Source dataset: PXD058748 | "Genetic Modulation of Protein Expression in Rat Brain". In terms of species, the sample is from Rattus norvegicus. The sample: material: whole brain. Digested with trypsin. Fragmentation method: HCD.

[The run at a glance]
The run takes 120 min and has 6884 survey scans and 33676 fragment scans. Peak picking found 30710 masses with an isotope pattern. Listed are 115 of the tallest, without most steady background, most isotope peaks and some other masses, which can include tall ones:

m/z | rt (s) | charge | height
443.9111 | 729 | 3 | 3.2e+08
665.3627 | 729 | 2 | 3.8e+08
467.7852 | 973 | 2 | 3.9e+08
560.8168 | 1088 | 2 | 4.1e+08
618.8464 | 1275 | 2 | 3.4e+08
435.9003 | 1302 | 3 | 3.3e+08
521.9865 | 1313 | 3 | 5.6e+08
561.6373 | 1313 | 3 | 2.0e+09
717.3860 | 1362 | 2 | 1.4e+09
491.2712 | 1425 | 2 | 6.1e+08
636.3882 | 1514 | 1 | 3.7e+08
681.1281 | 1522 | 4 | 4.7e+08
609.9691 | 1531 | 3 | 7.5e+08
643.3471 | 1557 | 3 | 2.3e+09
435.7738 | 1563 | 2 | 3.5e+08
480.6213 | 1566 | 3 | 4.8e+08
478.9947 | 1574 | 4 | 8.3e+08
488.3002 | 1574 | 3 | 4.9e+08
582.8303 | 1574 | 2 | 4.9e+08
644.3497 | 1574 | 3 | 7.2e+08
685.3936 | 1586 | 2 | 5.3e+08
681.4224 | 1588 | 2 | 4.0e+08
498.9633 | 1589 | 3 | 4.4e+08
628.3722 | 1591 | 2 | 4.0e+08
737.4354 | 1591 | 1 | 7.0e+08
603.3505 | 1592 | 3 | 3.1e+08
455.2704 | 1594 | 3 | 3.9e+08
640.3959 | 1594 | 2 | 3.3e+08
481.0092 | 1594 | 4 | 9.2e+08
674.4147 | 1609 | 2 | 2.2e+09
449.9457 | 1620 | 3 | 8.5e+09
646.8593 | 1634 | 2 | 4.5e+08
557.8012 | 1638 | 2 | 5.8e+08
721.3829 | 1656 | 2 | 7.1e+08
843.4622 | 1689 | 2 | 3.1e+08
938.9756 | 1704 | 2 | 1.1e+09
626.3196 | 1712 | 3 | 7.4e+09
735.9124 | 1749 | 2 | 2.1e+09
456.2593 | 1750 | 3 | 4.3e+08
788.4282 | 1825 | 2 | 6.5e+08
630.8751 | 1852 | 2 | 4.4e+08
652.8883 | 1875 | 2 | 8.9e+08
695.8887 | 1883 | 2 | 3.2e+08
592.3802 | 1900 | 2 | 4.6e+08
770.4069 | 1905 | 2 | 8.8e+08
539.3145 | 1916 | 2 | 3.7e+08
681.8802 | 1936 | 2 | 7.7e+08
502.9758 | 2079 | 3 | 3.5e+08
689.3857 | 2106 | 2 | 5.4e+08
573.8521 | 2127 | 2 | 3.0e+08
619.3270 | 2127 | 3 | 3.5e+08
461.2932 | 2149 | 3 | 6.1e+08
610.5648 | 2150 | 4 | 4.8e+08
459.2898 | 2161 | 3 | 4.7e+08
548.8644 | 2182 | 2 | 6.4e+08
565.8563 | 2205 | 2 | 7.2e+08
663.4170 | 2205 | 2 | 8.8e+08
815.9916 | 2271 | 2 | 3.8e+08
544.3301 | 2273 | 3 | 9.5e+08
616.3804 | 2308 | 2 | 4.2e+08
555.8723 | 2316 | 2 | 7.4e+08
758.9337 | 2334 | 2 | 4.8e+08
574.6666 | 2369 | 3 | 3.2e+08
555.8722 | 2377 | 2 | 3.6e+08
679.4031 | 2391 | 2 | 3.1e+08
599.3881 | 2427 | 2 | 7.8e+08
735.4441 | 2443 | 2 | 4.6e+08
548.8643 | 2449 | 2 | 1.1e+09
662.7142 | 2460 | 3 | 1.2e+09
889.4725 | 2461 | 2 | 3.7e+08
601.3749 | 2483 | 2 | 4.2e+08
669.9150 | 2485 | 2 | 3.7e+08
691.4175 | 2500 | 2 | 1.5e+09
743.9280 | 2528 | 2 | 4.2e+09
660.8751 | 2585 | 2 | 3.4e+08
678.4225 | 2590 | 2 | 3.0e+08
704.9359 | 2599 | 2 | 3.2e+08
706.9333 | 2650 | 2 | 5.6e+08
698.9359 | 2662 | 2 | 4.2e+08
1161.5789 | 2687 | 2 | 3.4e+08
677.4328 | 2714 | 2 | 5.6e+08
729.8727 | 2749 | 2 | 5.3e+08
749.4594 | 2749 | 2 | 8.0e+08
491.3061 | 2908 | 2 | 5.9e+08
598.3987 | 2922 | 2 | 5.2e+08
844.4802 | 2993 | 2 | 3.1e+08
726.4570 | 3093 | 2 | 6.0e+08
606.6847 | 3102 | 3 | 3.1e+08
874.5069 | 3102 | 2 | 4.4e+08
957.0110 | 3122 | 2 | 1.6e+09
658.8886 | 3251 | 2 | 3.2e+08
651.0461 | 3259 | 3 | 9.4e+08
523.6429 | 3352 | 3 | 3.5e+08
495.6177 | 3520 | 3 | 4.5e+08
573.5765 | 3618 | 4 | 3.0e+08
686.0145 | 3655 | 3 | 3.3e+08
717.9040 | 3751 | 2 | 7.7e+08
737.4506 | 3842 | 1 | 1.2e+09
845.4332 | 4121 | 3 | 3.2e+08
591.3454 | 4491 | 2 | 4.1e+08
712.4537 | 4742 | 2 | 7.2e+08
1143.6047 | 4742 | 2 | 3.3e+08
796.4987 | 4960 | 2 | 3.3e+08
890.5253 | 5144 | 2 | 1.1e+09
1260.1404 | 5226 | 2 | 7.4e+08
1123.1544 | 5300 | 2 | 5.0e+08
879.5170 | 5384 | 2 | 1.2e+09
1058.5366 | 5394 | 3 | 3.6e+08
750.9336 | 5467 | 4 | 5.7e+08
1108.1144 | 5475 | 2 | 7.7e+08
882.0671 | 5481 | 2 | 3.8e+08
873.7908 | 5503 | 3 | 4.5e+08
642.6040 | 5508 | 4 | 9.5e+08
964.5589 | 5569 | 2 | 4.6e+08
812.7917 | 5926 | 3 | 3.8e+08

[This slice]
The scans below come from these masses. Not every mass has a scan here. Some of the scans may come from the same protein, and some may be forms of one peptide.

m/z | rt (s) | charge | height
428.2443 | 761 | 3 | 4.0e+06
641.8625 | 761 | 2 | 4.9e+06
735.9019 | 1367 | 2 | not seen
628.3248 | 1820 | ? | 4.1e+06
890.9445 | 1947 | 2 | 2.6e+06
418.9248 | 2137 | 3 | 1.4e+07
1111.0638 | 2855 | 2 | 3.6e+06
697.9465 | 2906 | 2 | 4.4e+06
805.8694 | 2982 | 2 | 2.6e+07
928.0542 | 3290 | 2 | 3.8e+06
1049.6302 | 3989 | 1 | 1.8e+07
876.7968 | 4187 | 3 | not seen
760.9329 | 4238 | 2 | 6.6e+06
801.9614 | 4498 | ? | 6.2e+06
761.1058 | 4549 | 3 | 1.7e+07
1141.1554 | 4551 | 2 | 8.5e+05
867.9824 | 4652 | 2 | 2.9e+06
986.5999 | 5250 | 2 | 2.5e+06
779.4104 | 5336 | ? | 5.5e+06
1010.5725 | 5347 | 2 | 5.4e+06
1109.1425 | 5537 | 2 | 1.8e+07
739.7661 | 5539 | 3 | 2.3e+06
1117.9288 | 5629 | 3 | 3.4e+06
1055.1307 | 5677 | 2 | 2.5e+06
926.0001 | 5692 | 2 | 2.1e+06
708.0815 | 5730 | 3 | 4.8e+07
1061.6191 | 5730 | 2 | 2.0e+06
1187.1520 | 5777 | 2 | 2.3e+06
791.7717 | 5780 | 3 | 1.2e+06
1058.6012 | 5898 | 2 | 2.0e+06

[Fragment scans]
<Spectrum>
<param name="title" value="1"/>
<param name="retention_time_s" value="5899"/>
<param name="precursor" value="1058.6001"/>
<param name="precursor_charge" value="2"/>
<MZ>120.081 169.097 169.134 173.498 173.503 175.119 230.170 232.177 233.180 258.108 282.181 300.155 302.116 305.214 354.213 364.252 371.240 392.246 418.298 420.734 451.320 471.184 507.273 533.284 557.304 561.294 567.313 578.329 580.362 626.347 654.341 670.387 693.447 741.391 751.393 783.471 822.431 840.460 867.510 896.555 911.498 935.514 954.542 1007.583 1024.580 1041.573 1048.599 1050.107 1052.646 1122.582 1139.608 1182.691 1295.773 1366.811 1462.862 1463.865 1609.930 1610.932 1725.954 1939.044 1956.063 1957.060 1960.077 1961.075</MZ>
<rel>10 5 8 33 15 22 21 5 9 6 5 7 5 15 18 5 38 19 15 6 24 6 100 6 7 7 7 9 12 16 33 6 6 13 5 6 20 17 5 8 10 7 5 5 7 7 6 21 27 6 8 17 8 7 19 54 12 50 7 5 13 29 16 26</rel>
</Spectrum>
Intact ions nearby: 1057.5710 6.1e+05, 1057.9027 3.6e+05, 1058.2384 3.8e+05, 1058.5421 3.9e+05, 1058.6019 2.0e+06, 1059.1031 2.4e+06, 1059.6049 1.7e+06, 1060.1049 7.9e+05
What it could be:
- (+304.21)-SDFPAIEGVLLLGEPVR [0.99]
Source protein: Haloacid dehalogenase like hydrolase domain containing 5 (Hdhd5, D3ZQB6)
Fragment annotation: 120.081 [imm F], 169.097 [int. PA], 175.119 [y1], 282.181 [int. PAI], 300.155 [int. IEG], 305.214 [intact tag], 354.213 [y3-17], 364.252 [a1], 371.240 [y3], 392.246 [b1], 507.273 [b2], 557.304 [y5], 567.313 [int. PAIEGV], 626.347 [a3], 654.341 [b3], 670.387 [y6], 751.393 [b4], 783.471 [y7], 822.431 [b5], 896.555 [y8], 935.514 [b6], 1052.646 [y10], 1462.862 [y14], 1609.930 [y15]

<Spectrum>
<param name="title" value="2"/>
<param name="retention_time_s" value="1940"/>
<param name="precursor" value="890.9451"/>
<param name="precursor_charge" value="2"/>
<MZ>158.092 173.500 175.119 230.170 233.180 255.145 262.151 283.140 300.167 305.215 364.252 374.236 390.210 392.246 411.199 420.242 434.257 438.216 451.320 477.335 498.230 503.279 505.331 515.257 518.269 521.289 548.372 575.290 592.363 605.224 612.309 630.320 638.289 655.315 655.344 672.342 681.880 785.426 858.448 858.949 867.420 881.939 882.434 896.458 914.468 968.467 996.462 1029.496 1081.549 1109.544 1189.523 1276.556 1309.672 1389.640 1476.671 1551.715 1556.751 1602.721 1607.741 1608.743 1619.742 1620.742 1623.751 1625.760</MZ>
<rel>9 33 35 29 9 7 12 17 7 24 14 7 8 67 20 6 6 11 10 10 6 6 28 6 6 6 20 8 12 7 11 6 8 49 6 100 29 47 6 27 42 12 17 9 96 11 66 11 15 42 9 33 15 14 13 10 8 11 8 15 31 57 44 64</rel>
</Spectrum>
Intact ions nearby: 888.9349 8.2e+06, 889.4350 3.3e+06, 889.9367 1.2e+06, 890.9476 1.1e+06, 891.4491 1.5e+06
What it could be:
- (+304.21)-SISC(+57.02)DEIPGQQSR [0.99]
Source protein: Complement factor properdin (Cfp, A0ABZ3NNK5)
Fragment annotation: 158.092 [y1-17], 175.119 [y1], 262.151 [y2], 283.140 [int. PGQ], 305.215 [intact tag], 364.252 [a1], 390.210 [y3], 392.246 [b1], 411.199 [int. PGQQ], 477.335 [a2], 498.230 [int. PGQQS], 505.331 [b2], 518.269 [y4], 575.290 [y5], 592.363 [b3], 655.315 [y6-17], 672.342 [y6], 785.426 [y7], 867.420 [b5], 881.939 [p-18^2+], 882.434 [p-17^2+], 896.458 [y8-18], 914.468 [y8], 968.467 [a6], 996.462 [b6], 1029.496 [y9], 1081.549 [a7], 1109.544 [b7], 1189.523 [y10], 1276.556 [y11], 1389.640 [y12]

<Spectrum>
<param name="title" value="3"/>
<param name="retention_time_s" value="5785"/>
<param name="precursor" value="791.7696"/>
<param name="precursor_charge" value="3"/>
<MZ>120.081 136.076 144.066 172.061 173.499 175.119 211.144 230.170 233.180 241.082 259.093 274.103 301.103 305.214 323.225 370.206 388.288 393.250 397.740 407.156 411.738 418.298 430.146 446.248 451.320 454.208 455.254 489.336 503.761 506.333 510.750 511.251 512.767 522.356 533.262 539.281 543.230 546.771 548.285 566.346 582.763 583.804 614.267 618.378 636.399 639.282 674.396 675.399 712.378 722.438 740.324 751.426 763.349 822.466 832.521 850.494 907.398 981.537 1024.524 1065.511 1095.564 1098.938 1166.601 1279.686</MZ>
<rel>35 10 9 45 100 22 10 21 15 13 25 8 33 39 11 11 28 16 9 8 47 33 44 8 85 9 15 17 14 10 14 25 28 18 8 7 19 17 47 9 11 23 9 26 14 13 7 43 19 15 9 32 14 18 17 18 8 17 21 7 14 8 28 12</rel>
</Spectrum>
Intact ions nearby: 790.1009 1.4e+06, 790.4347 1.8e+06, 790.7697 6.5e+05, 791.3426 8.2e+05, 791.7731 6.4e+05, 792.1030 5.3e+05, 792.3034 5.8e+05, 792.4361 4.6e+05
What it could be:
- (+304.21)-IAEGFSDAALIMVDNAK(+304.21) [0.99]
Source protein: ER membrane protein complex subunit 8 (Emc8, Q5FVL2)
Fragment annotation: 120.081 [imm F], 274.103 [int. SDA], 305.214 [intact tag], 407.156 [int. GFSD], 418.298 [b1], 451.320 [y1], 489.336 [b2], 522.356 [y2], 618.378 [b3], 636.399 [y3], 675.399 [b4], 751.426 [y4], 822.466 [b5], 850.494 [y5], 981.537 [y6], 1024.524 [b7], 1095.564 [b8], 1166.601 [b9], 1279.686 [b10]

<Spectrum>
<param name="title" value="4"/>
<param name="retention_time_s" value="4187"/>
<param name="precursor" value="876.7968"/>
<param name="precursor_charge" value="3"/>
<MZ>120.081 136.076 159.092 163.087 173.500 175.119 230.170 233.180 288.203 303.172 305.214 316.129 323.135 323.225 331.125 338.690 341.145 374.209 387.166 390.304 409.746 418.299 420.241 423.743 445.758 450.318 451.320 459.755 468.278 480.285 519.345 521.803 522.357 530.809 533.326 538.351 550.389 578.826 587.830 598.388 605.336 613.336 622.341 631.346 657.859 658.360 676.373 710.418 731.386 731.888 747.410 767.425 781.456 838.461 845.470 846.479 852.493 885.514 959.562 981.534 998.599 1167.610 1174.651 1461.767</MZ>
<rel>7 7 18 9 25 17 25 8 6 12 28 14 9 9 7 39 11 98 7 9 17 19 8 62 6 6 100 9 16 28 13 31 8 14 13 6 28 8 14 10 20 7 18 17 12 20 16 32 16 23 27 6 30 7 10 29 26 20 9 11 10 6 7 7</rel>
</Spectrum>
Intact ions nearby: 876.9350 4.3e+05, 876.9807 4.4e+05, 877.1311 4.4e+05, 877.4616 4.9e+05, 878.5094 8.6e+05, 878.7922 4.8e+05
What it could be:
- (+304.21)-YHAAVLTNSAEWEAAC(+57.02)VK(+304.21) [0.99]
Source protein: Aminopeptidase-like 1 (Npepl1, A0A8I5Y6D5)
Fragment annotation: 136.076 [imm Y], 159.092 [imm W], 303.172 [b2^2+], 305.214 [intact tag], 316.129 [int. EW], 338.690 [b3^2+], 374.209 [b4^2+], 387.166 [int. AEW], 423.743 [b5^2+], 451.320 [y1], 468.278 [b1], 480.285 [b6^2+], 521.803 [b7-18^2+], 530.809 [b7^2+], 550.389 [y2], 578.826 [b8-18^2+], 587.830 [b8^2+], 605.336 [b2], 622.341 [b9-18^2+], 631.346 [b9^2+], 657.859 [b10-18^2+], 658.360 [b3-18], 676.373 [b3], 710.418 [y3], 731.386 [b11^2+], 731.888 [b11^2+ M+1], 747.410 [b4], 781.456 [y4], 846.479 [b5], 852.493 [y5], 959.562 [b6], 981.534 [y6], 1167.610 [y7], 1174.651 [b8], 1461.767 [b11]

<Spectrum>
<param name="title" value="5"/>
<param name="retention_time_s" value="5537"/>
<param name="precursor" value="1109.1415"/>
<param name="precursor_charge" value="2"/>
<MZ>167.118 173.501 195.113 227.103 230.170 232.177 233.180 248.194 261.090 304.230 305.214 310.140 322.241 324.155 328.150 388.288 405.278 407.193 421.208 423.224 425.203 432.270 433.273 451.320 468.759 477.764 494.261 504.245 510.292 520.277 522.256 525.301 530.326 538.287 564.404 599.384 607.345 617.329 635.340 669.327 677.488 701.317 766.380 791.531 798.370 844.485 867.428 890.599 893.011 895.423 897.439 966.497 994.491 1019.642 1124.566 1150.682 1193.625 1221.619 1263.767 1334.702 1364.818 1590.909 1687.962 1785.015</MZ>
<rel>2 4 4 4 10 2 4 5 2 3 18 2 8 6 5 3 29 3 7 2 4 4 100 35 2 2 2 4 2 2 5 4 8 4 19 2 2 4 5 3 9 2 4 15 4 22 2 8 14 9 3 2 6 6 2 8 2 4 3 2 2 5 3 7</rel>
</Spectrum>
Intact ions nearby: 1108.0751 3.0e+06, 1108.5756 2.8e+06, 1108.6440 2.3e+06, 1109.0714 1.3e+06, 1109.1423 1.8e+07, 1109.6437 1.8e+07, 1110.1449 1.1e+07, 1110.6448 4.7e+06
What it could be:
- (+304.21)-QPPPETIMEVNLLK(+304.21) [0.99]
Source protein: Disks large homolog 3 (Dlg3, Q62936)
Fragment annotation: 167.118 [int. PP-28], 195.113 [int. PP], 227.103 [int. PE], 261.090 [int. ME], 305.214 [intact tag], 310.140 [int. PET-18], 324.155 [int. PPE], 328.150 [int. PET], 405.278 [a1], 421.208 [int. PPPE], 425.203 [int. PPET], 433.273 [b1], 451.320 [y1], 522.256 [int. PPPET], 530.326 [b2], 538.287 [int. PPETI], 564.404 [y2], 599.384 [a3], 635.340 [int. PPPETI], 669.327 [int. PPETIM], 677.488 [y3], 701.317 [int. PETIME], 791.531 [y4], 844.485 [y12^2+], 890.599 [y5], 893.011 [y13^2+], 1019.642 [y6], 1150.682 [y7], 1263.767 [y8], 1364.818 [y9], 1590.909 [y11], 1687.962 [y12], 1785.015 [y13]

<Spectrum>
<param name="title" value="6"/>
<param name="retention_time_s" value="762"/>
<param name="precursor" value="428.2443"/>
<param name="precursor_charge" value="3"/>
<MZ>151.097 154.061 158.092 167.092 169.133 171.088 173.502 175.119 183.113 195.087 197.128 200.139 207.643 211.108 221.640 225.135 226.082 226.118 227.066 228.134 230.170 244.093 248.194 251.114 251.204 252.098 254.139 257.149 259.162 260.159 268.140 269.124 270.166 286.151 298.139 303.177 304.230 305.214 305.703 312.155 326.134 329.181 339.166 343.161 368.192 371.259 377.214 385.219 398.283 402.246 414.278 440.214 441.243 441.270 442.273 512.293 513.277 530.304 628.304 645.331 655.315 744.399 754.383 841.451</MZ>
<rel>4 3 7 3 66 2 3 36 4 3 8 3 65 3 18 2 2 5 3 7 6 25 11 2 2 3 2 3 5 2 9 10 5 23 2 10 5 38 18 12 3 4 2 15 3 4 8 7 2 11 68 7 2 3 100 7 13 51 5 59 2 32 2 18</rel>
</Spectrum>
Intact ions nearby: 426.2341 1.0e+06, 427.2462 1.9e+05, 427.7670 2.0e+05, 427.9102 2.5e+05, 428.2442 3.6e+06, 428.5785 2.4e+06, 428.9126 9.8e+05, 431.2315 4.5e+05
What it could be:
- (+304.21)-HPVDQVQR [0.99]
Source protein: Haptoglobin (Hp, P06866)
Fragment annotation: 158.092 [y1-17], 169.133 [int. PV-28], 175.119 [y1], 197.128 [int. PV], 200.139 [int. QV-28], 221.640 [b1^2+], 228.134 [int. QV], 244.093 [int. DQ], 270.166 [b2^2+], 286.151 [y2-17], 303.177 [y2], 305.214 [intact tag], 312.155 [int. PVD], 343.161 [int. VDQ], 377.214 [b4^2+], 385.219 [y3-17], 402.246 [y3], 414.278 [a1], 440.214 [int. PVDQ], 441.243 [b5^2+], 442.273 [b1], 512.293 [y4-18], 513.277 [y4-17], 530.304 [y4], 628.304 [y5-17], 645.331 [y5], 744.399 [y6], 841.451 [y7]

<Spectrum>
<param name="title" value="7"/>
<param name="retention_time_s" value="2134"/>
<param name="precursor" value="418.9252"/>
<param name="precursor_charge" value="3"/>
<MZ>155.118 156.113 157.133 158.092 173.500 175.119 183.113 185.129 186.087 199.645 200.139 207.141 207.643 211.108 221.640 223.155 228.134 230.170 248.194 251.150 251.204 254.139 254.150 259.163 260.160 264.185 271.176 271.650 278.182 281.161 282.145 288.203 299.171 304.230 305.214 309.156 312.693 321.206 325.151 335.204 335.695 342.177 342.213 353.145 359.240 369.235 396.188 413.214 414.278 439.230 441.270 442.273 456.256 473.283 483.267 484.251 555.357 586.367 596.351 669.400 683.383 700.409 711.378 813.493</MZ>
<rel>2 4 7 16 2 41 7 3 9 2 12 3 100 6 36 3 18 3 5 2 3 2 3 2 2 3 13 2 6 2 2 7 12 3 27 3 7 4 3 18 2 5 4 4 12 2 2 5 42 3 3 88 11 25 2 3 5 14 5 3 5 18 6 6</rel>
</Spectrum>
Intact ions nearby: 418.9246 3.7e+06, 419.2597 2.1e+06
What it could be:
- (+304.21)-HLNINAIR [0.99]
Source protein: Leucine rich repeat neuronal 6A, isoform CRA_a (Lingo1, A6J4R0)
Fragment annotation: 157.133 [int. AI-28], 158.092 [y1-17], 175.119 [y1], 185.129 [int. AI], 186.087 [int. NA], 200.139 [int. LN-28], 221.640 [b1^2+], 228.134 [int. LN], 271.176 [y2-17], 278.182 [b2^2+], 288.203 [y2], 299.171 [int. INA], 305.214 [intact tag], 335.204 [b3^2+], 342.177 [int. NIN], 342.213 [y3-17], 359.240 [y3], 413.214 [int. NINA], 414.278 [a1], 442.273 [b1], 456.256 [y4-17], 473.283 [y4], 555.357 [b2], 586.367 [y5], 669.400 [b3], 683.383 [y6-17], 700.409 [y6], 813.493 [y7]

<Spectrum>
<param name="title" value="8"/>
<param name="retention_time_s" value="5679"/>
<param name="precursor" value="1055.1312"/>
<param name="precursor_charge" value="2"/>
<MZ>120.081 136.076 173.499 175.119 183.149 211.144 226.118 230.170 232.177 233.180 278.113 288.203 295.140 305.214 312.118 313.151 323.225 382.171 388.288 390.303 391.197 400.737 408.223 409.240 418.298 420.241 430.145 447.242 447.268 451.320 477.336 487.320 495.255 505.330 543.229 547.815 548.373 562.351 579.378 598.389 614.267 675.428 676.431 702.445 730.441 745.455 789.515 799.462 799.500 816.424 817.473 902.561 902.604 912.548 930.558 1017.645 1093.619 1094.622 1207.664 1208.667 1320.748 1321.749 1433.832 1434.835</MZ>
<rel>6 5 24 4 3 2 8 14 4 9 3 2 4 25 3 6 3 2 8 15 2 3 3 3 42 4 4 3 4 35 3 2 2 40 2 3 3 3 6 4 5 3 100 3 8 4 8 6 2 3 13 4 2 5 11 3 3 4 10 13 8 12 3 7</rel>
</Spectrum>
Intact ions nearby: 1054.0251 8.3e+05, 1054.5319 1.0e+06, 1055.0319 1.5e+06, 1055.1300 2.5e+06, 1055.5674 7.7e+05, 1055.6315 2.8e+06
What it could be:
- (+304.21)-LSPQSIYNLLPQK(+304.21) [0.99]
Source protein: Alpha-1-macroglobulin (A1m, Q63041)
Fragment annotation: 136.076 [imm Y], 183.149 [int. LP-28], 211.144 [int. LP], 226.118 [int. PQ], 278.113 [int. YN], 295.140 [int. SPQ-18], 305.214 [intact tag], 313.151 [int. SPQ], 390.303 [a1], 391.197 [int. IYN], 418.298 [b1], 451.320 [y1], 477.336 [a2], 487.320 [b2-18], 505.330 [b2], 562.351 [y2-17], 579.378 [y2], 676.431 [y3], 702.445 [a4], 730.441 [b4], 789.515 [y4], 799.462 [b5-18], 817.473 [b5], 902.561 [a6], 902.604 [y5], 912.548 [b6-18], 930.558 [b6], 1093.619 [b7], 1094.622 [b7 M+1], 1207.664 [b8], 1208.667 [b8 M+1], 1320.748 [b9], 1321.749 [b9 M+1], 1433.832 [b10]

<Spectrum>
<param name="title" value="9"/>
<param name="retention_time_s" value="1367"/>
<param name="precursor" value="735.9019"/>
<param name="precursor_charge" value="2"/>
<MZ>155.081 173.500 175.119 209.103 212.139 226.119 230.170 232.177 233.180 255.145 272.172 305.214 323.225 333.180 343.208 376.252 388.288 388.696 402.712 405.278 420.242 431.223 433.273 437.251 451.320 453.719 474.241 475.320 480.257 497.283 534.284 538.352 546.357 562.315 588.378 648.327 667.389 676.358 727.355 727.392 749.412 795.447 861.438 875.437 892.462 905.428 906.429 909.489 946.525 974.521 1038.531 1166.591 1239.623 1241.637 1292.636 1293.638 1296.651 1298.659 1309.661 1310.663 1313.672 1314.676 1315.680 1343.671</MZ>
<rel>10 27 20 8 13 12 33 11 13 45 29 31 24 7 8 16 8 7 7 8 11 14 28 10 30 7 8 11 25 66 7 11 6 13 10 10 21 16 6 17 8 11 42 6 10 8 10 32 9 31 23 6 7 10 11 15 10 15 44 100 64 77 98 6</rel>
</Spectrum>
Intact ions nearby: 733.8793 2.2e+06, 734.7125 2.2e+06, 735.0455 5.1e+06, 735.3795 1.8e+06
What it could be:
- (+304.21)-QENQGLPGAPR [0.99]
Source protein: Amyloid beta A4 precursor protein-binding family B member 1-interacting protein (Apbb1ip, A0ABK0L790)
Fragment annotation: 175.119 [y1], 226.119 [int. PGA], 255.145 [y2-17], 272.172 [y2], 305.214 [intact tag], 343.208 [y3], 405.278 [a1], 433.273 [b1], 480.257 [y5-17], 497.283 [y5], 562.315 [b2], 667.389 [y7], 676.358 [b3], 727.392 [p-17^2+], 795.447 [y8], 861.438 [b5], 892.462 [y9-17], 909.489 [y9], 946.525 [a6], 974.521 [b6], 1038.531 [y10]

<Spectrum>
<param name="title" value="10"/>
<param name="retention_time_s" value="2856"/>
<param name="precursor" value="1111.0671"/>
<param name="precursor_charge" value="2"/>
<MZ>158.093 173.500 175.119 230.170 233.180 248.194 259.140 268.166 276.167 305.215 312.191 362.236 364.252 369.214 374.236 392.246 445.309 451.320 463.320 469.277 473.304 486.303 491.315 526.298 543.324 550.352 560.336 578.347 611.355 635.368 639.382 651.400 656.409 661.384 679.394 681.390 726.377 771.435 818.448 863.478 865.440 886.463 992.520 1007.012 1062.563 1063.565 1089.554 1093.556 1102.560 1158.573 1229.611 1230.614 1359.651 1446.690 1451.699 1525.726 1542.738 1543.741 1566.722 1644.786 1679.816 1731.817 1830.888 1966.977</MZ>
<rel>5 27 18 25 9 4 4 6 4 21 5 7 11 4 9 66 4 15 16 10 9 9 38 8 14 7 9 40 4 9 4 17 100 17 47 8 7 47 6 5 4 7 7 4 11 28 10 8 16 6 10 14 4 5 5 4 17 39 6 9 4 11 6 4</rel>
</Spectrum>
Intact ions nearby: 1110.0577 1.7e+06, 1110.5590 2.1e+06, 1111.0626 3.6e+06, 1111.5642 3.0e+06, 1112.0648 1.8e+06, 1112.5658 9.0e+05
What it could be:
- (+304.21)-SVSTPSEAGSQDDLGPLTR [0.99]
Source protein: Cytoplasmic dynein 1 intermediate chain 1 (Dync1i1, Q63100)
Fragment annotation: 158.093 [y1-17], 175.119 [y1], 259.140 [y2-17], 268.166 [int. LGP], 276.167 [y2], 305.215 [intact tag], 312.191 [int. PLT], 364.252 [a1], 369.214 [int. GPLT], 392.246 [b1], 463.320 [a2], 469.277 [y4-17], 473.304 [b2-18], 486.303 [y4], 491.315 [b2], 526.298 [y5-17], 543.324 [y5], 550.352 [a3], 560.336 [b3-18], 578.347 [b3], 639.382 [y6-17], 651.400 [a4], 656.409 [y6], 661.384 [b4-18], 679.394 [b4], 771.435 [y7], 863.478 [b6], 886.463 [y8], 992.520 [b7], 1063.565 [b8], 1102.560 [p-17^2+], 1158.573 [y11], 1229.611 [y12], 1230.614 [y12 M+1], 1542.738 [y15]

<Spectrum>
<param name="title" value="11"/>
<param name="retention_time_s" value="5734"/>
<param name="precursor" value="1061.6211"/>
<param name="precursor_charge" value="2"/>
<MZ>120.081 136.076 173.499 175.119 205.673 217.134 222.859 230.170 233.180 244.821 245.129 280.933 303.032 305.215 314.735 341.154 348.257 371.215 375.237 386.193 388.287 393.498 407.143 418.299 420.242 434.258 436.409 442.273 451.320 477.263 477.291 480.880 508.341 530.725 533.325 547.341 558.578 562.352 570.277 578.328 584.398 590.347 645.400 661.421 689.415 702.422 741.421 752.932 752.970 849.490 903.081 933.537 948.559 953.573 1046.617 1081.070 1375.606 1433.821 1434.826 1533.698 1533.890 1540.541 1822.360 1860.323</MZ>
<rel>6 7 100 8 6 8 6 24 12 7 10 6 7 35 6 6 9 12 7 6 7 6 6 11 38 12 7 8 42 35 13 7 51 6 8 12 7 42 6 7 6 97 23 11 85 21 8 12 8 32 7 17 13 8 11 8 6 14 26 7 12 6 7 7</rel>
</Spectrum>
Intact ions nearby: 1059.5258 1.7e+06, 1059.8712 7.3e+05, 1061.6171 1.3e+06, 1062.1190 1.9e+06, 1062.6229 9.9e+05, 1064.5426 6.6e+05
What it could be:
- (+304.21)-DGIVPFLQVFGHGK(+304.21) [0.99]
Source protein: Solute carrier family 12 member 5 (Slc12a5, Q63633)
Fragment annotation: 120.081 [imm F], 217.134 [int. PF-28], 245.129 [int. PF], 305.215 [intact tag], 420.242 [b1], 451.320 [y1], 477.263 [b2], 508.341 [y2], 562.352 [a3], 590.347 [b3], 645.400 [y3], 661.421 [a4], 689.415 [b4], 702.422 [y4], 849.490 [y5], 933.537 [b6], 948.559 [y6], 1046.617 [b7], 1433.821 [y10]

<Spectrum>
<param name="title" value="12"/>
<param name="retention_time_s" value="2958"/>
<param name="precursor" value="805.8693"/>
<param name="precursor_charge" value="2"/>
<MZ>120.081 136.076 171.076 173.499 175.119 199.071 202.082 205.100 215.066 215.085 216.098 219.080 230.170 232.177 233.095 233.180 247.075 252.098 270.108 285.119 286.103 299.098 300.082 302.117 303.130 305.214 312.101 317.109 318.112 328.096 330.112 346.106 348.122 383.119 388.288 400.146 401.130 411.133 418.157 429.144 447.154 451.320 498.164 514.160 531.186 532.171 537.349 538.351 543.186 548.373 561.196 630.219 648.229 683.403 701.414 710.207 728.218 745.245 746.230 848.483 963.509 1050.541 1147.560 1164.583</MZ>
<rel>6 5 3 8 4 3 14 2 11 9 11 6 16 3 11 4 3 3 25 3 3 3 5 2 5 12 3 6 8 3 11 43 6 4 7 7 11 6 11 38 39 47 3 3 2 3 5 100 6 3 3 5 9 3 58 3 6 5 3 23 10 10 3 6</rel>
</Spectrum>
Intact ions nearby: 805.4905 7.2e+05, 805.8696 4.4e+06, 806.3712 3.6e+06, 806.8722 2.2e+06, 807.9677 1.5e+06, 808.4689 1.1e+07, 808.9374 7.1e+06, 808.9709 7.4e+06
What it could be:
- (+42.01)-GDMTNSDFYSK(+304.21) [0.99]
Source protein: Plasma membrane calcium-transporting ATPase 2 (Atp2b2, P11506)
Fragment annotation: 120.081 [imm F], 136.076 [imm Y], 202.082 [int. NS], 205.100 [int. MT-28], 215.066 [b2], 215.085 [int. MT-18], 216.098 [int. TN], 219.080 [int. DM-28], 233.095 [int. MT], 247.075 [int. DM], 285.119 [int. TNS-18], 299.098 [int. NSD-18], 303.130 [int. TNS], 305.214 [intact tag], 317.109 [int. NSD], 318.112 [a3], 328.096 [b3-18], 330.112 [int. DMT-18], 346.106 [b3], 348.122 [int. DMT], 418.157 [int. TNSD], 429.144 [b4-18], 447.154 [b4], 451.320 [y1], 538.351 [y2], 543.186 [b5-18], 561.196 [b5], 630.219 [b6-18], 648.229 [b6], 683.403 [y3-18], 701.414 [y3], 745.245 [b7-18], 746.230 [b7-17], 848.483 [y4], 963.509 [y5], 1050.541 [y6], 1147.560 [y7-17], 1164.583 [y7]

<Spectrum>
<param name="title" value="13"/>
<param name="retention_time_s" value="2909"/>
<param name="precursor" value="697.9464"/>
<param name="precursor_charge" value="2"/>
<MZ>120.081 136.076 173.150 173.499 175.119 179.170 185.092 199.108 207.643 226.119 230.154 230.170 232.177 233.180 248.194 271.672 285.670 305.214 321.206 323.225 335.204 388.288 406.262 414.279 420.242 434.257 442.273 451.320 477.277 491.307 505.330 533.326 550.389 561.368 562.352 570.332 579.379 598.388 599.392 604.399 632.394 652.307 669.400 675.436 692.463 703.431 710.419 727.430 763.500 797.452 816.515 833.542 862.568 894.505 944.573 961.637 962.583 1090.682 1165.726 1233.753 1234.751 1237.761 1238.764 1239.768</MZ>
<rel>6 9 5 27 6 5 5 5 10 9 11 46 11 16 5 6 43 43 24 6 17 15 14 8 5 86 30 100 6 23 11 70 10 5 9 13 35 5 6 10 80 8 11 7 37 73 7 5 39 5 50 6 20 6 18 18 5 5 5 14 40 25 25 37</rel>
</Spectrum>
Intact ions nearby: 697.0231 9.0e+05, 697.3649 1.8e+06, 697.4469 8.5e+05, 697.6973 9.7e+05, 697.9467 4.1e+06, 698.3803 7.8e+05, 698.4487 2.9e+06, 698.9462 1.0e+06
What it could be:
- (+304.21)-EVVALQK(+304.21) [0.98]
Source protein: A-kinase anchoring protein 9 (Akap9, A0A0G2K548)
Fragment annotation: 305.214 [intact tag], 406.262 [a1], 434.257 [b1], 451.320 [y1], 505.330 [a2], 533.326 [b2], 561.368 [y2-18], 562.352 [y2-17], 579.379 [y2], 604.399 [a3], 632.394 [b3], 675.436 [y3-17], 692.463 [y3], 703.431 [b4], 763.500 [y4], 816.515 [b5], 862.568 [y5], 944.573 [b6], 961.637 [y6]

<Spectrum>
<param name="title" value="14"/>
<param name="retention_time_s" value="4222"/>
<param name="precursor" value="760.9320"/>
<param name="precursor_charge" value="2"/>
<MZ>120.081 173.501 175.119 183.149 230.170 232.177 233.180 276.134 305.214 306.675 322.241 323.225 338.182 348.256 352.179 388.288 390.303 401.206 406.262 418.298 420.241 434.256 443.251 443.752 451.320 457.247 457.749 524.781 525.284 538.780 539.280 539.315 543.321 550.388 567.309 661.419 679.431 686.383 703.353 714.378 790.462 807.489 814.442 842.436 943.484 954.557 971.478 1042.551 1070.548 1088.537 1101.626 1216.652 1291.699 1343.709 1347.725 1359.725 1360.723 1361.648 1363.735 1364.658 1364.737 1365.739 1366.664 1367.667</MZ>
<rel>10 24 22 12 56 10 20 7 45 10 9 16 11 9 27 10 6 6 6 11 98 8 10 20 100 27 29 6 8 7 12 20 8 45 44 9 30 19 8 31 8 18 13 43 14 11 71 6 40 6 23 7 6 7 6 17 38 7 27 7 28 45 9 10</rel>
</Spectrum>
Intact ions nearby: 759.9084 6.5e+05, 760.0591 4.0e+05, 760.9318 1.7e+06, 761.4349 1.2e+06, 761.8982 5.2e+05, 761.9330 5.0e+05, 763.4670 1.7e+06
What it could be:
- (+304.21)-DFFQEVK(+304.21) [0.99]
Source protein: Thioredoxin domain-containing protein 9 (Txndc9, Q8K581)
Fragment annotation: 120.081 [imm F], 276.134 [int. FQ], 305.214 [intact tag], 420.241 [b1], 451.320 [y1], 539.315 [a2], 550.388 [y2], 567.309 [b2], 661.419 [y3-18], 679.431 [y3], 686.383 [a3], 714.378 [b3], 790.462 [y4-17], 807.489 [y4], 814.442 [a4], 842.436 [b4], 943.484 [a5], 954.557 [y5], 971.478 [b5], 1042.551 [a6], 1070.548 [b6], 1101.626 [y6]

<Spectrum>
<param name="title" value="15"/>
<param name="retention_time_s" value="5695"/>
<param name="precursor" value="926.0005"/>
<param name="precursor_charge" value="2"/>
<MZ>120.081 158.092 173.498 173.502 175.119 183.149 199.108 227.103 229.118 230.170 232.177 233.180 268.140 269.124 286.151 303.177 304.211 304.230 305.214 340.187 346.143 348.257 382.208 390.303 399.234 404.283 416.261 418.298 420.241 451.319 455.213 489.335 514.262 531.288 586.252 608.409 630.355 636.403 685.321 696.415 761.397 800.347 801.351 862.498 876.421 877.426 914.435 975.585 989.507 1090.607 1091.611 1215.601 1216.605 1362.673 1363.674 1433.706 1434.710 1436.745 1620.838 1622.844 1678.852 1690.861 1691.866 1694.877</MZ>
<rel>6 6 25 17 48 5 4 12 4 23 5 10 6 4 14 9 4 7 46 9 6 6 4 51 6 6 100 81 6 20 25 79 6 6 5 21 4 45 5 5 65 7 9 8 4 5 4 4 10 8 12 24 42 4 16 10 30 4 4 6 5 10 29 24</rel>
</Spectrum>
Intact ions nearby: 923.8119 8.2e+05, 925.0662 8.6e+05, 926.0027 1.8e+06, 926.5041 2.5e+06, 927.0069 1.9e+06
What it could be:
- (+304.21)-IAFPELDMVDLQR [0.99]
Source protein: Haloacid dehalogenase like hydrolase domain containing 5 (Hdhd5, D3ZQB6)
Fragment annotation: 120.081 [imm F], 158.092 [y1-17], 175.119 [y1], 199.108 [int. PE-28], 227.103 [int. PE], 229.118 [int. LD], 286.151 [y2-17], 303.177 [y2], 305.214 [intact tag], 340.187 [int. PEL], 346.143 [int. DMV], 390.303 [a1], 399.234 [y3-17], 416.261 [y3], 418.298 [b1], 455.213 [int. PELD], 489.335 [b2], 514.262 [y4-17], 531.288 [y4], 586.252 [int. PELDM], 608.409 [a3], 630.355 [y5], 636.403 [b3], 685.321 [int. PELDMV], 761.397 [y6], 862.498 [b5], 876.421 [y7], 975.585 [b6], 989.507 [y8], 1090.607 [b7], 1215.601 [y10], 1362.673 [y11], 1433.706 [y12]

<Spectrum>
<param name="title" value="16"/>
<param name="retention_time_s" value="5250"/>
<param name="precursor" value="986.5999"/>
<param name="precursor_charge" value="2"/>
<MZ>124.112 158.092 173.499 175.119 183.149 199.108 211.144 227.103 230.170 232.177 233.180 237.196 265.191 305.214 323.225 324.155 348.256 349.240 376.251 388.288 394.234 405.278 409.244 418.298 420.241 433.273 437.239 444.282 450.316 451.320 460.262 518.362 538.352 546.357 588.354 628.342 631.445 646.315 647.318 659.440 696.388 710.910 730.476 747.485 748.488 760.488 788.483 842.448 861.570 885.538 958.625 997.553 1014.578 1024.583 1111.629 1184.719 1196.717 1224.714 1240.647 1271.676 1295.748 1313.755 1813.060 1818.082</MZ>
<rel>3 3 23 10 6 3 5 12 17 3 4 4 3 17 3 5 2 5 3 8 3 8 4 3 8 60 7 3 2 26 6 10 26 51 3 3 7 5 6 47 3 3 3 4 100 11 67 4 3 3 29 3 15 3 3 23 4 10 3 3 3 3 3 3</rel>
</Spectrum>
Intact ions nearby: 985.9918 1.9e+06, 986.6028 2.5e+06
What it could be:
- (+304.21)-QLLEPEPIPLSK(+304.21) [0.99]
Source protein: Oxysterol-binding protein (Osbpl6, A6HMH4)
Fragment annotation: 183.149 [int. PI-28], 199.108 [int. EP-28], 211.144 [int. PI], 227.103 [int. EP], 305.214 [intact tag], 324.155 [int. PEP], 405.278 [a1], 433.273 [b1], 437.239 [int. PEPI], 451.320 [y1], 518.362 [a2], 538.352 [y2], 546.357 [b2], 631.445 [a3], 659.440 [b3], 730.476 [y4-18], 748.488 [y4], 760.488 [a4], 788.483 [b4], 861.570 [y5], 885.538 [b5], 958.625 [y6], 997.553 [b6-17], 1014.578 [b6], 1111.629 [b7], 1184.719 [y8], 1196.717 [a8], 1224.714 [b8], 1295.748 [y9-18], 1313.755 [y9]

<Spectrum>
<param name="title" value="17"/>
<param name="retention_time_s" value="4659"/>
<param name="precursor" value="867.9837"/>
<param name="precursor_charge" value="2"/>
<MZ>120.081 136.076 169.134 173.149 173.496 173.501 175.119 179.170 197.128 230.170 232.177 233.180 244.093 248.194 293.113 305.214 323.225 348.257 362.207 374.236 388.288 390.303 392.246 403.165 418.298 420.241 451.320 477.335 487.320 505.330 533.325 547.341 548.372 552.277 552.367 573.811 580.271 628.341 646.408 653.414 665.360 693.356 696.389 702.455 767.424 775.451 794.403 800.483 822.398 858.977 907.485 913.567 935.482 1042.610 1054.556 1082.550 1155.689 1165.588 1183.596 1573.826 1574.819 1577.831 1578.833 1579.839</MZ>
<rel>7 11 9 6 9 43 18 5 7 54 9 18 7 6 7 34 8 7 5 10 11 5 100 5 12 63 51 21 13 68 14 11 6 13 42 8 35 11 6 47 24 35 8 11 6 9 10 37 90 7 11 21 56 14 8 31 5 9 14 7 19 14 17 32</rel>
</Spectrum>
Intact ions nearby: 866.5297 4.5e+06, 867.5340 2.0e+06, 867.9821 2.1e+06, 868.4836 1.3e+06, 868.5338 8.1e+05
What it could be:
- (+304.21)-DC(+57.02)IELFTTK(+304.21) [0.99]
Source protein: Ubiquitin carboxyl-terminal hydrolase 15 (Usp15, Q9R085)
Fragment annotation: 120.081 [imm F], 305.214 [intact tag], 362.207 [int. LFT], 392.246 [a1], 403.165 [int. C(+57.02)IE], 420.241 [b1], 451.320 [y1], 552.277 [a2], 552.367 [y2], 580.271 [b2], 653.414 [y3], 665.360 [a3], 693.356 [b3], 794.403 [a4], 800.483 [y4], 822.398 [b4], 858.977 [p-18^2+], 907.485 [a5], 913.567 [y5], 935.482 [b5], 1042.610 [y6], 1054.556 [a6], 1082.550 [b6], 1155.689 [y7], 1165.588 [b7-18], 1183.596 [b7]

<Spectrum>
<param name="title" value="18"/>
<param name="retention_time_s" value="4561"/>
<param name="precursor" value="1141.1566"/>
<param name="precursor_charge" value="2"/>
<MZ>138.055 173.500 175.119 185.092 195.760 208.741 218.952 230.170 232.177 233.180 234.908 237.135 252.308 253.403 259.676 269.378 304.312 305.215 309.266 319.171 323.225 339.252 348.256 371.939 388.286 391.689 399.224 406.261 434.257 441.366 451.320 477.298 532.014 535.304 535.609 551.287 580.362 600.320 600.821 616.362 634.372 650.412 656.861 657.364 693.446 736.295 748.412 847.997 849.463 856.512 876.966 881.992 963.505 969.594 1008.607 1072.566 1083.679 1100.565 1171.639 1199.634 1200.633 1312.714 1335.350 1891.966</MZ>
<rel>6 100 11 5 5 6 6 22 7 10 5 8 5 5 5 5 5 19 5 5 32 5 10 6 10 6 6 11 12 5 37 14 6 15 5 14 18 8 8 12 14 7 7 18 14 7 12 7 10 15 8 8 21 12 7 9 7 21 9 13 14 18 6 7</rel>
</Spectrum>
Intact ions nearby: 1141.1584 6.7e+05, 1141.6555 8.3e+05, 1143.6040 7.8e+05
What it could be:
- (+304.21)-TEVNTNHVLIYIEK(+304.21) [0.99]
Source protein: Alpha-1-macroglobulin (A1m, Q63041)
Fragment annotation: 305.215 [intact tag], 406.261 [b1], 451.320 [y1], 535.304 [b2], 580.362 [y2], 600.320 [b8^2+], 600.821 [b8^2+ M+1], 616.362 [b3-18], 634.372 [b3], 656.861 [b9^2+], 693.446 [y3], 748.412 [b4], 849.463 [b5], 856.512 [y4], 963.505 [b6], 969.594 [y5], 1072.566 [a7], 1100.565 [b7], 1171.639 [a8], 1199.634 [b8], 1200.633 [b8 M+1], 1312.714 [b9]

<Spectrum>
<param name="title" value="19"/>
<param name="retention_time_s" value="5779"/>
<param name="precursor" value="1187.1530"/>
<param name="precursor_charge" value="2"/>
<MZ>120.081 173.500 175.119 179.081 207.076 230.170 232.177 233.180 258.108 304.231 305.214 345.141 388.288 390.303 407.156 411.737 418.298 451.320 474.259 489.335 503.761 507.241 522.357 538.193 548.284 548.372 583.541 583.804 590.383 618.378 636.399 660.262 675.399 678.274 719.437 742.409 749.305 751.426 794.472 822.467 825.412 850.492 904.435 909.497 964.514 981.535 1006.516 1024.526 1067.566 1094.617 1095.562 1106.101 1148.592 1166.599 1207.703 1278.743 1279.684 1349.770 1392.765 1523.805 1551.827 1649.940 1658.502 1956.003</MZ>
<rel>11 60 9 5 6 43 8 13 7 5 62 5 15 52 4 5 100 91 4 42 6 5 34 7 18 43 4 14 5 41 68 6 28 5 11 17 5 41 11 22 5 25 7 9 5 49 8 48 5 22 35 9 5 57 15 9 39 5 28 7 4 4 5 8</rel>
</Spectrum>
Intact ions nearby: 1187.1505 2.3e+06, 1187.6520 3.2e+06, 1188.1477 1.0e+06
The same neutral mass as scan 3, in a different charge state and at about the same time. Shared peaks include that scan's b9, b10, y1, y2, y3, y4, y5 and y6.
What it could be:
- (+304.21)-IAEGFSDAALIMVDNAK(+304.21) [0.99]
Source protein: ER membrane protein complex subunit 8 (Emc8, Q5FVL2)
Fragment annotation: 120.081 [imm F], 258.108 [int. AEG], 305.214 [intact tag], 345.141 [int. SDAA], 390.303 [a1], 407.156 [int. GFSD], 418.298 [b1], 451.320 [y1], 489.335 [b2], 522.357 [y2], 590.383 [a3], 618.378 [b3], 636.399 [y3], 675.399 [b4], 751.426 [y4], 794.472 [a5], 822.467 [b5], 850.492 [y5], 909.497 [b6], 964.514 [y6-17], 981.535 [y6], 1006.516 [b7-18], 1024.526 [b7], 1067.566 [a8], 1094.617 [y7], 1095.562 [b8], 1148.592 [b9-18], 1166.599 [b9], 1207.703 [y8], 1278.743 [y9], 1279.684 [b10], 1349.770 [y10], 1392.765 [b11], 1523.805 [b12], 1551.827 [y12], 1956.003 [y16]

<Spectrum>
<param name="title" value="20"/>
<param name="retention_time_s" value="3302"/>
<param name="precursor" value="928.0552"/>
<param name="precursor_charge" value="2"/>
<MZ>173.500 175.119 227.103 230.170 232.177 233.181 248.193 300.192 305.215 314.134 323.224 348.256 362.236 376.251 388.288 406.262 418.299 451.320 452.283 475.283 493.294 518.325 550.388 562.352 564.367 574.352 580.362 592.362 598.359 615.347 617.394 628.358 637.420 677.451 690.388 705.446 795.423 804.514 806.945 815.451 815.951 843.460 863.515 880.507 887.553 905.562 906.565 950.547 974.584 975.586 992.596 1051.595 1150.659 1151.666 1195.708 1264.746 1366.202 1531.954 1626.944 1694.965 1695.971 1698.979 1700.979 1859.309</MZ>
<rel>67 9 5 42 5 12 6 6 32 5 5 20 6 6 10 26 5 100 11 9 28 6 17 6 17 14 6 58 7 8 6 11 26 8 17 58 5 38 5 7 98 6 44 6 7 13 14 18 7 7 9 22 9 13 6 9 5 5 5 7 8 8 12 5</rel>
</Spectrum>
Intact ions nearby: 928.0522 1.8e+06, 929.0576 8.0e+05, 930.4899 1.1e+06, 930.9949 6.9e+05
What it could be:
- (+304.21)-TSVIVTSPESVK(+304.21) [0.99]
Source protein: Cytochrome P450, family 46, subfamily a, polypeptide 1 (Cyp46a1, A0ABK0LFA2)
Fragment annotation: 227.103 [int. PE], 300.192 [int. SVI], 305.215 [intact tag], 314.134 [int. SPE], 406.262 [b1], 451.320 [y1], 475.283 [b2-18], 493.294 [b2], 550.388 [y2], 564.367 [a3], 574.352 [b3-18], 592.362 [b3], 637.420 [y3], 677.451 [a4], 705.446 [b4], 804.514 [b5], 863.515 [y5], 887.553 [b6-18], 905.562 [b6], 906.565 [b6 M+1], 950.547 [y6], 974.584 [b7-18], 975.586 [b7-18 M+1], 992.596 [b7], 1051.595 [y7], 1150.659 [y8]

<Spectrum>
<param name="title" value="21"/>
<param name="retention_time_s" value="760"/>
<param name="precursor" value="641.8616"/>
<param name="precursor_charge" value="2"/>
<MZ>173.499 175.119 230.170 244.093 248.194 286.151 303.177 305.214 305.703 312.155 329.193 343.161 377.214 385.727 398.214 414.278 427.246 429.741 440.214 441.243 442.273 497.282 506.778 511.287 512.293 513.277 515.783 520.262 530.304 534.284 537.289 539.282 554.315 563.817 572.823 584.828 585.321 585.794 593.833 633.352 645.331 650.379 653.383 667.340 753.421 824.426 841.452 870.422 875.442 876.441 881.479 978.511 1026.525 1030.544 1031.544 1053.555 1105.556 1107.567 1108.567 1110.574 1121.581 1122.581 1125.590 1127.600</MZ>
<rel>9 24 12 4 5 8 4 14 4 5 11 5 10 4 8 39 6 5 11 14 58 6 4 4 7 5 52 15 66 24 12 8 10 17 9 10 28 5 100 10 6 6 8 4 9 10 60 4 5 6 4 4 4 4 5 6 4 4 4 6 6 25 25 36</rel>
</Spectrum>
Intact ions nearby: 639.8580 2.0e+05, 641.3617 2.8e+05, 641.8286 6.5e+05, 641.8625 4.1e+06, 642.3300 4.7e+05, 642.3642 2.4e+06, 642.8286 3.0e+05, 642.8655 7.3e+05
The same neutral mass as scan 6, at another charge and at about the same time. Shared peaks include that scan's b1, b4^2+, b5^2+, y1, y2, y4, y5 and y7.
What it could be:
- (+304.21)-HPVDQVQR [0.99]
Source protein: Haptoglobin (Hp, P06866)
Fragment annotation: 175.119 [y1], 286.151 [y2-17], 303.177 [y2], 305.214 [intact tag], 312.155 [int. PVD], 343.161 [int. VDQ], 377.214 [b4^2+], 414.278 [a1], 440.214 [int. PVDQ], 441.243 [b5^2+], 442.273 [b1], 512.293 [y4-18], 513.277 [y4-17], 530.304 [y4], 539.282 [int. PVDQV], 633.352 [p-17^2+], 645.331 [y5], 667.340 [int. PVDQVQ], 753.421 [b4], 824.426 [y7-17], 841.452 [y7], 881.479 [b5]

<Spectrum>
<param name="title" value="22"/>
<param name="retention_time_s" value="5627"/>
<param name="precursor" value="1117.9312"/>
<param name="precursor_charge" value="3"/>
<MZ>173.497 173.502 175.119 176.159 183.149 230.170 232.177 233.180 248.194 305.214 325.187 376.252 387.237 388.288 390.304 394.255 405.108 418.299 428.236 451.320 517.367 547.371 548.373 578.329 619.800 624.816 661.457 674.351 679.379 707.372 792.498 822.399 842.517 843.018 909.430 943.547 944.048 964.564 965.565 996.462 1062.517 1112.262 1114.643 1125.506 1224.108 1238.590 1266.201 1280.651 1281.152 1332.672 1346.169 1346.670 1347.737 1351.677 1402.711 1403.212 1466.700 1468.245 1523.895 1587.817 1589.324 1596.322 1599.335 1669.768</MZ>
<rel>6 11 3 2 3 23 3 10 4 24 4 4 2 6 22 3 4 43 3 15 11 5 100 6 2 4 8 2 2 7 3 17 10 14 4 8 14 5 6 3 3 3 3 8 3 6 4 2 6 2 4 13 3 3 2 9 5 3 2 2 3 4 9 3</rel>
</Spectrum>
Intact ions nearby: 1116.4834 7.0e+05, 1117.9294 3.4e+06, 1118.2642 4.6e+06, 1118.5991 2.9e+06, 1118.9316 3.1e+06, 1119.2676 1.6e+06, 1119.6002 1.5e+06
What it could be:
- (+304.21)-IC(+57.02)EDSSELLDSDALNRPLNIMIPK(+304.21) [0.99]
Source protein: Transportin 2 (Tnpo2, D3ZER6)
Fragment annotation: 305.214 [intact tag], 325.187 [int. PLN], 390.304 [a1], 405.108 [int. C(+57.02)ED], 418.299 [b1], 451.320 [y1], 548.373 [y2], 578.329 [b2], 661.457 [y3], 679.379 [a3], 707.372 [b3], 792.498 [y4], 822.399 [b4], 842.517 [y12^2+], 843.018 [y12^2+ M+1], 909.430 [b5], 943.547 [y14^2+], 944.048 [y14^2+ M+1], 996.462 [b6], 1112.262 [p-17^3+], 1125.506 [b7], 1224.108 [b19^2+], 1238.590 [b8], 1280.651 [b20^2+], 1281.152 [b20^2+ M+1], 1346.169 [b21^2+], 1346.670 [b21^2+ M+1], 1351.677 [b9], 1402.711 [b22^2+], 1466.700 [b10]

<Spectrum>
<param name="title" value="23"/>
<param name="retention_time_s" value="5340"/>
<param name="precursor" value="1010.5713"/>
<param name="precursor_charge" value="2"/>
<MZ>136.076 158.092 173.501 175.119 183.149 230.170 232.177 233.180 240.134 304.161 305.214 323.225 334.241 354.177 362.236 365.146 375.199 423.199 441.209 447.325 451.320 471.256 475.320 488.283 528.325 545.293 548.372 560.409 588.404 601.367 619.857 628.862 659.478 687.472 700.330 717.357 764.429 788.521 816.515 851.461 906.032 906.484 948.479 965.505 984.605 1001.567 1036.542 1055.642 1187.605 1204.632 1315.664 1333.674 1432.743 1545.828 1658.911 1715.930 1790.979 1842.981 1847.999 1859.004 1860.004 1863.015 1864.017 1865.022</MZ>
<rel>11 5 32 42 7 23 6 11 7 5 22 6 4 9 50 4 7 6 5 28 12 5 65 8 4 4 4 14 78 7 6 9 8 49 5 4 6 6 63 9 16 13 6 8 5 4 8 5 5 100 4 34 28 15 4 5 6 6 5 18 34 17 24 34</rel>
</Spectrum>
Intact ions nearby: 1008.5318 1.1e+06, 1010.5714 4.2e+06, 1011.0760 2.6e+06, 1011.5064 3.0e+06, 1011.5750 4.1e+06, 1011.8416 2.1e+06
What it could be:
- (+304.21)-GLLVEPAANSYLLAER [0.99]
Source protein: Protein-glutamine gamma-glutamyltransferase 2 (Tgm2, Q9WVJ6)
Fragment annotation: 136.076 [imm Y], 158.092 [y1-17], 175.119 [y1], 240.134 [int. PAA], 304.161 [y2], 305.214 [intact tag], 334.241 [a1], 354.177 [int. PAAN], 362.236 [b1], 365.146 [int. NSY], 375.199 [y3], 441.209 [int. PAANS], 447.325 [a2], 471.256 [y4-17], 475.320 [b2], 488.283 [y4], 545.293 [y10-18^2+], 560.409 [a3], 588.404 [b3], 601.367 [y5], 659.478 [a4], 687.472 [b4], 764.429 [y6], 788.521 [a5], 816.515 [b5], 851.461 [y7], 948.479 [y8-17], 965.505 [y8], 984.605 [b7], 1001.567 [p-18^2+], 1036.542 [y9], 1055.642 [b8], 1187.605 [y11-17], 1204.632 [y11], 1315.664 [y12-18], 1333.674 [y12], 1432.743 [y13], 1545.828 [y14], 1658.911 [y15]

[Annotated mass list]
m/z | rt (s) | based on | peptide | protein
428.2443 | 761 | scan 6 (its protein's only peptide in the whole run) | (+304.21)-HPVDQVQR | Hp (rests on one peptide)
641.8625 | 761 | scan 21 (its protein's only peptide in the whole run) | (+304.21)-HPVDQVQR | Hp (rests on one peptide)
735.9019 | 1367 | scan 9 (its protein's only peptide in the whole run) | (+304.21)-QENQGLPGAPR | Apbb1ip (rests on one peptide)
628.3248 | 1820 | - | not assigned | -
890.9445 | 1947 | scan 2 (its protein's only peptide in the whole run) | (+304.21)-SISC(+57.02)DEIPGQQSR | Cfp (rests on one peptide)
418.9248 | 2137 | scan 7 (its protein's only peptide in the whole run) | (+304.21)-HLNINAIR | Lingo1 (rests on one peptide)
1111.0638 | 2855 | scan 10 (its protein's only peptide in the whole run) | (+304.21)-SVSTPSEAGSQDDLGPLTR | Dync1i1 (rests on one peptide)
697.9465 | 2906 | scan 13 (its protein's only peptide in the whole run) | (+304.21)-EVVALQK(+304.21) | Akap9 (rests on one peptide)
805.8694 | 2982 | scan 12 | (+42.01)-GDMTNSDFYSK(+304.21) | Atp2b2
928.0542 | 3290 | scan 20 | (+304.21)-TSVIVTSPESVK(+304.21) | Cyp46a1
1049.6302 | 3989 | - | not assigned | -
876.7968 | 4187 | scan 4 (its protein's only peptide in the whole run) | (+304.21)-YHAAVLTNSAEWEAAC(+57.02)VK(+304.21) | Npepl1 (rests on one peptide)
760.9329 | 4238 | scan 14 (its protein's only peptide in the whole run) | (+304.21)-DFFQEVK(+304.21) | Txndc9 (rests on one peptide)
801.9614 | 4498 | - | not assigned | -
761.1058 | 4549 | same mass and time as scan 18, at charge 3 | (+304.21)-TEVNTNHVLIYIEK(+304.21) | A1m
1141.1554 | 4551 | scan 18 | (+304.21)-TEVNTNHVLIYIEK(+304.21) | A1m
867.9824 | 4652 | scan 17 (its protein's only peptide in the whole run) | (+304.21)-DC(+57.02)IELFTTK(+304.21) | Usp15 (rests on one peptide)
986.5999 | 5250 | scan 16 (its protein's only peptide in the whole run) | (+304.21)-QLLEPEPIPLSK(+304.21) | Osbpl6 (rests on one peptide)
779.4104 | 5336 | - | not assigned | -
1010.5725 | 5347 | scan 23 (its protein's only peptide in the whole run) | (+304.21)-GLLVEPAANSYLLAER | Tgm2 (rests on one peptide)
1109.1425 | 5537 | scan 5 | (+304.21)-QPPPETIMEVNLLK(+304.21) | Dlg3
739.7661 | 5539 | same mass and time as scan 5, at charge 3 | (+304.21)-QPPPETIMEVNLLK(+304.21) | Dlg3
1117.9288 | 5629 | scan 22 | (+304.21)-IC(+57.02)EDSSELLDSDALNRPLNIMIPK(+304.21) | Tnpo2
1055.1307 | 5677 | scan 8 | (+304.21)-LSPQSIYNLLPQK(+304.21) | A1m
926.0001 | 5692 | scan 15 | (+304.21)-IAFPELDMVDLQR | Hdhd5
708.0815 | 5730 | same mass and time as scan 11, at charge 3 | (+304.21)-DGIVPFLQVFGHGK(+304.21) | Slc12a5
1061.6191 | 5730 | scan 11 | (+304.21)-DGIVPFLQVFGHGK(+304.21) | Slc12a5
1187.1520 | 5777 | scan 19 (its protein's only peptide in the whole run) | (+304.21)-IAEGFSDAALIMVDNAK(+304.21) | Emc8 (rests on one peptide)
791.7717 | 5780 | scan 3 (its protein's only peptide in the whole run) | (+304.21)-IAEGFSDAALIMVDNAK(+304.21) | Emc8 (rests on one peptide)
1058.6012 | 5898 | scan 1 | (+304.21)-SDFPAIEGVLLLGEPVR | Hdhd5

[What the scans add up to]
- Scans 1 and 15: 2 peptides of Haloacid dehalogenase like hydrolase domain containing 5 (Hdhd5, D3ZQB6). These scans cover residues 204-216 and 225-241 of its 422 residues.
- Scans 8 and 18: 2 peptides of Alpha-1-macroglobulin (A1m, Q63041). These scans cover residues 612-624 and 1432-1445 of its 1500 residues.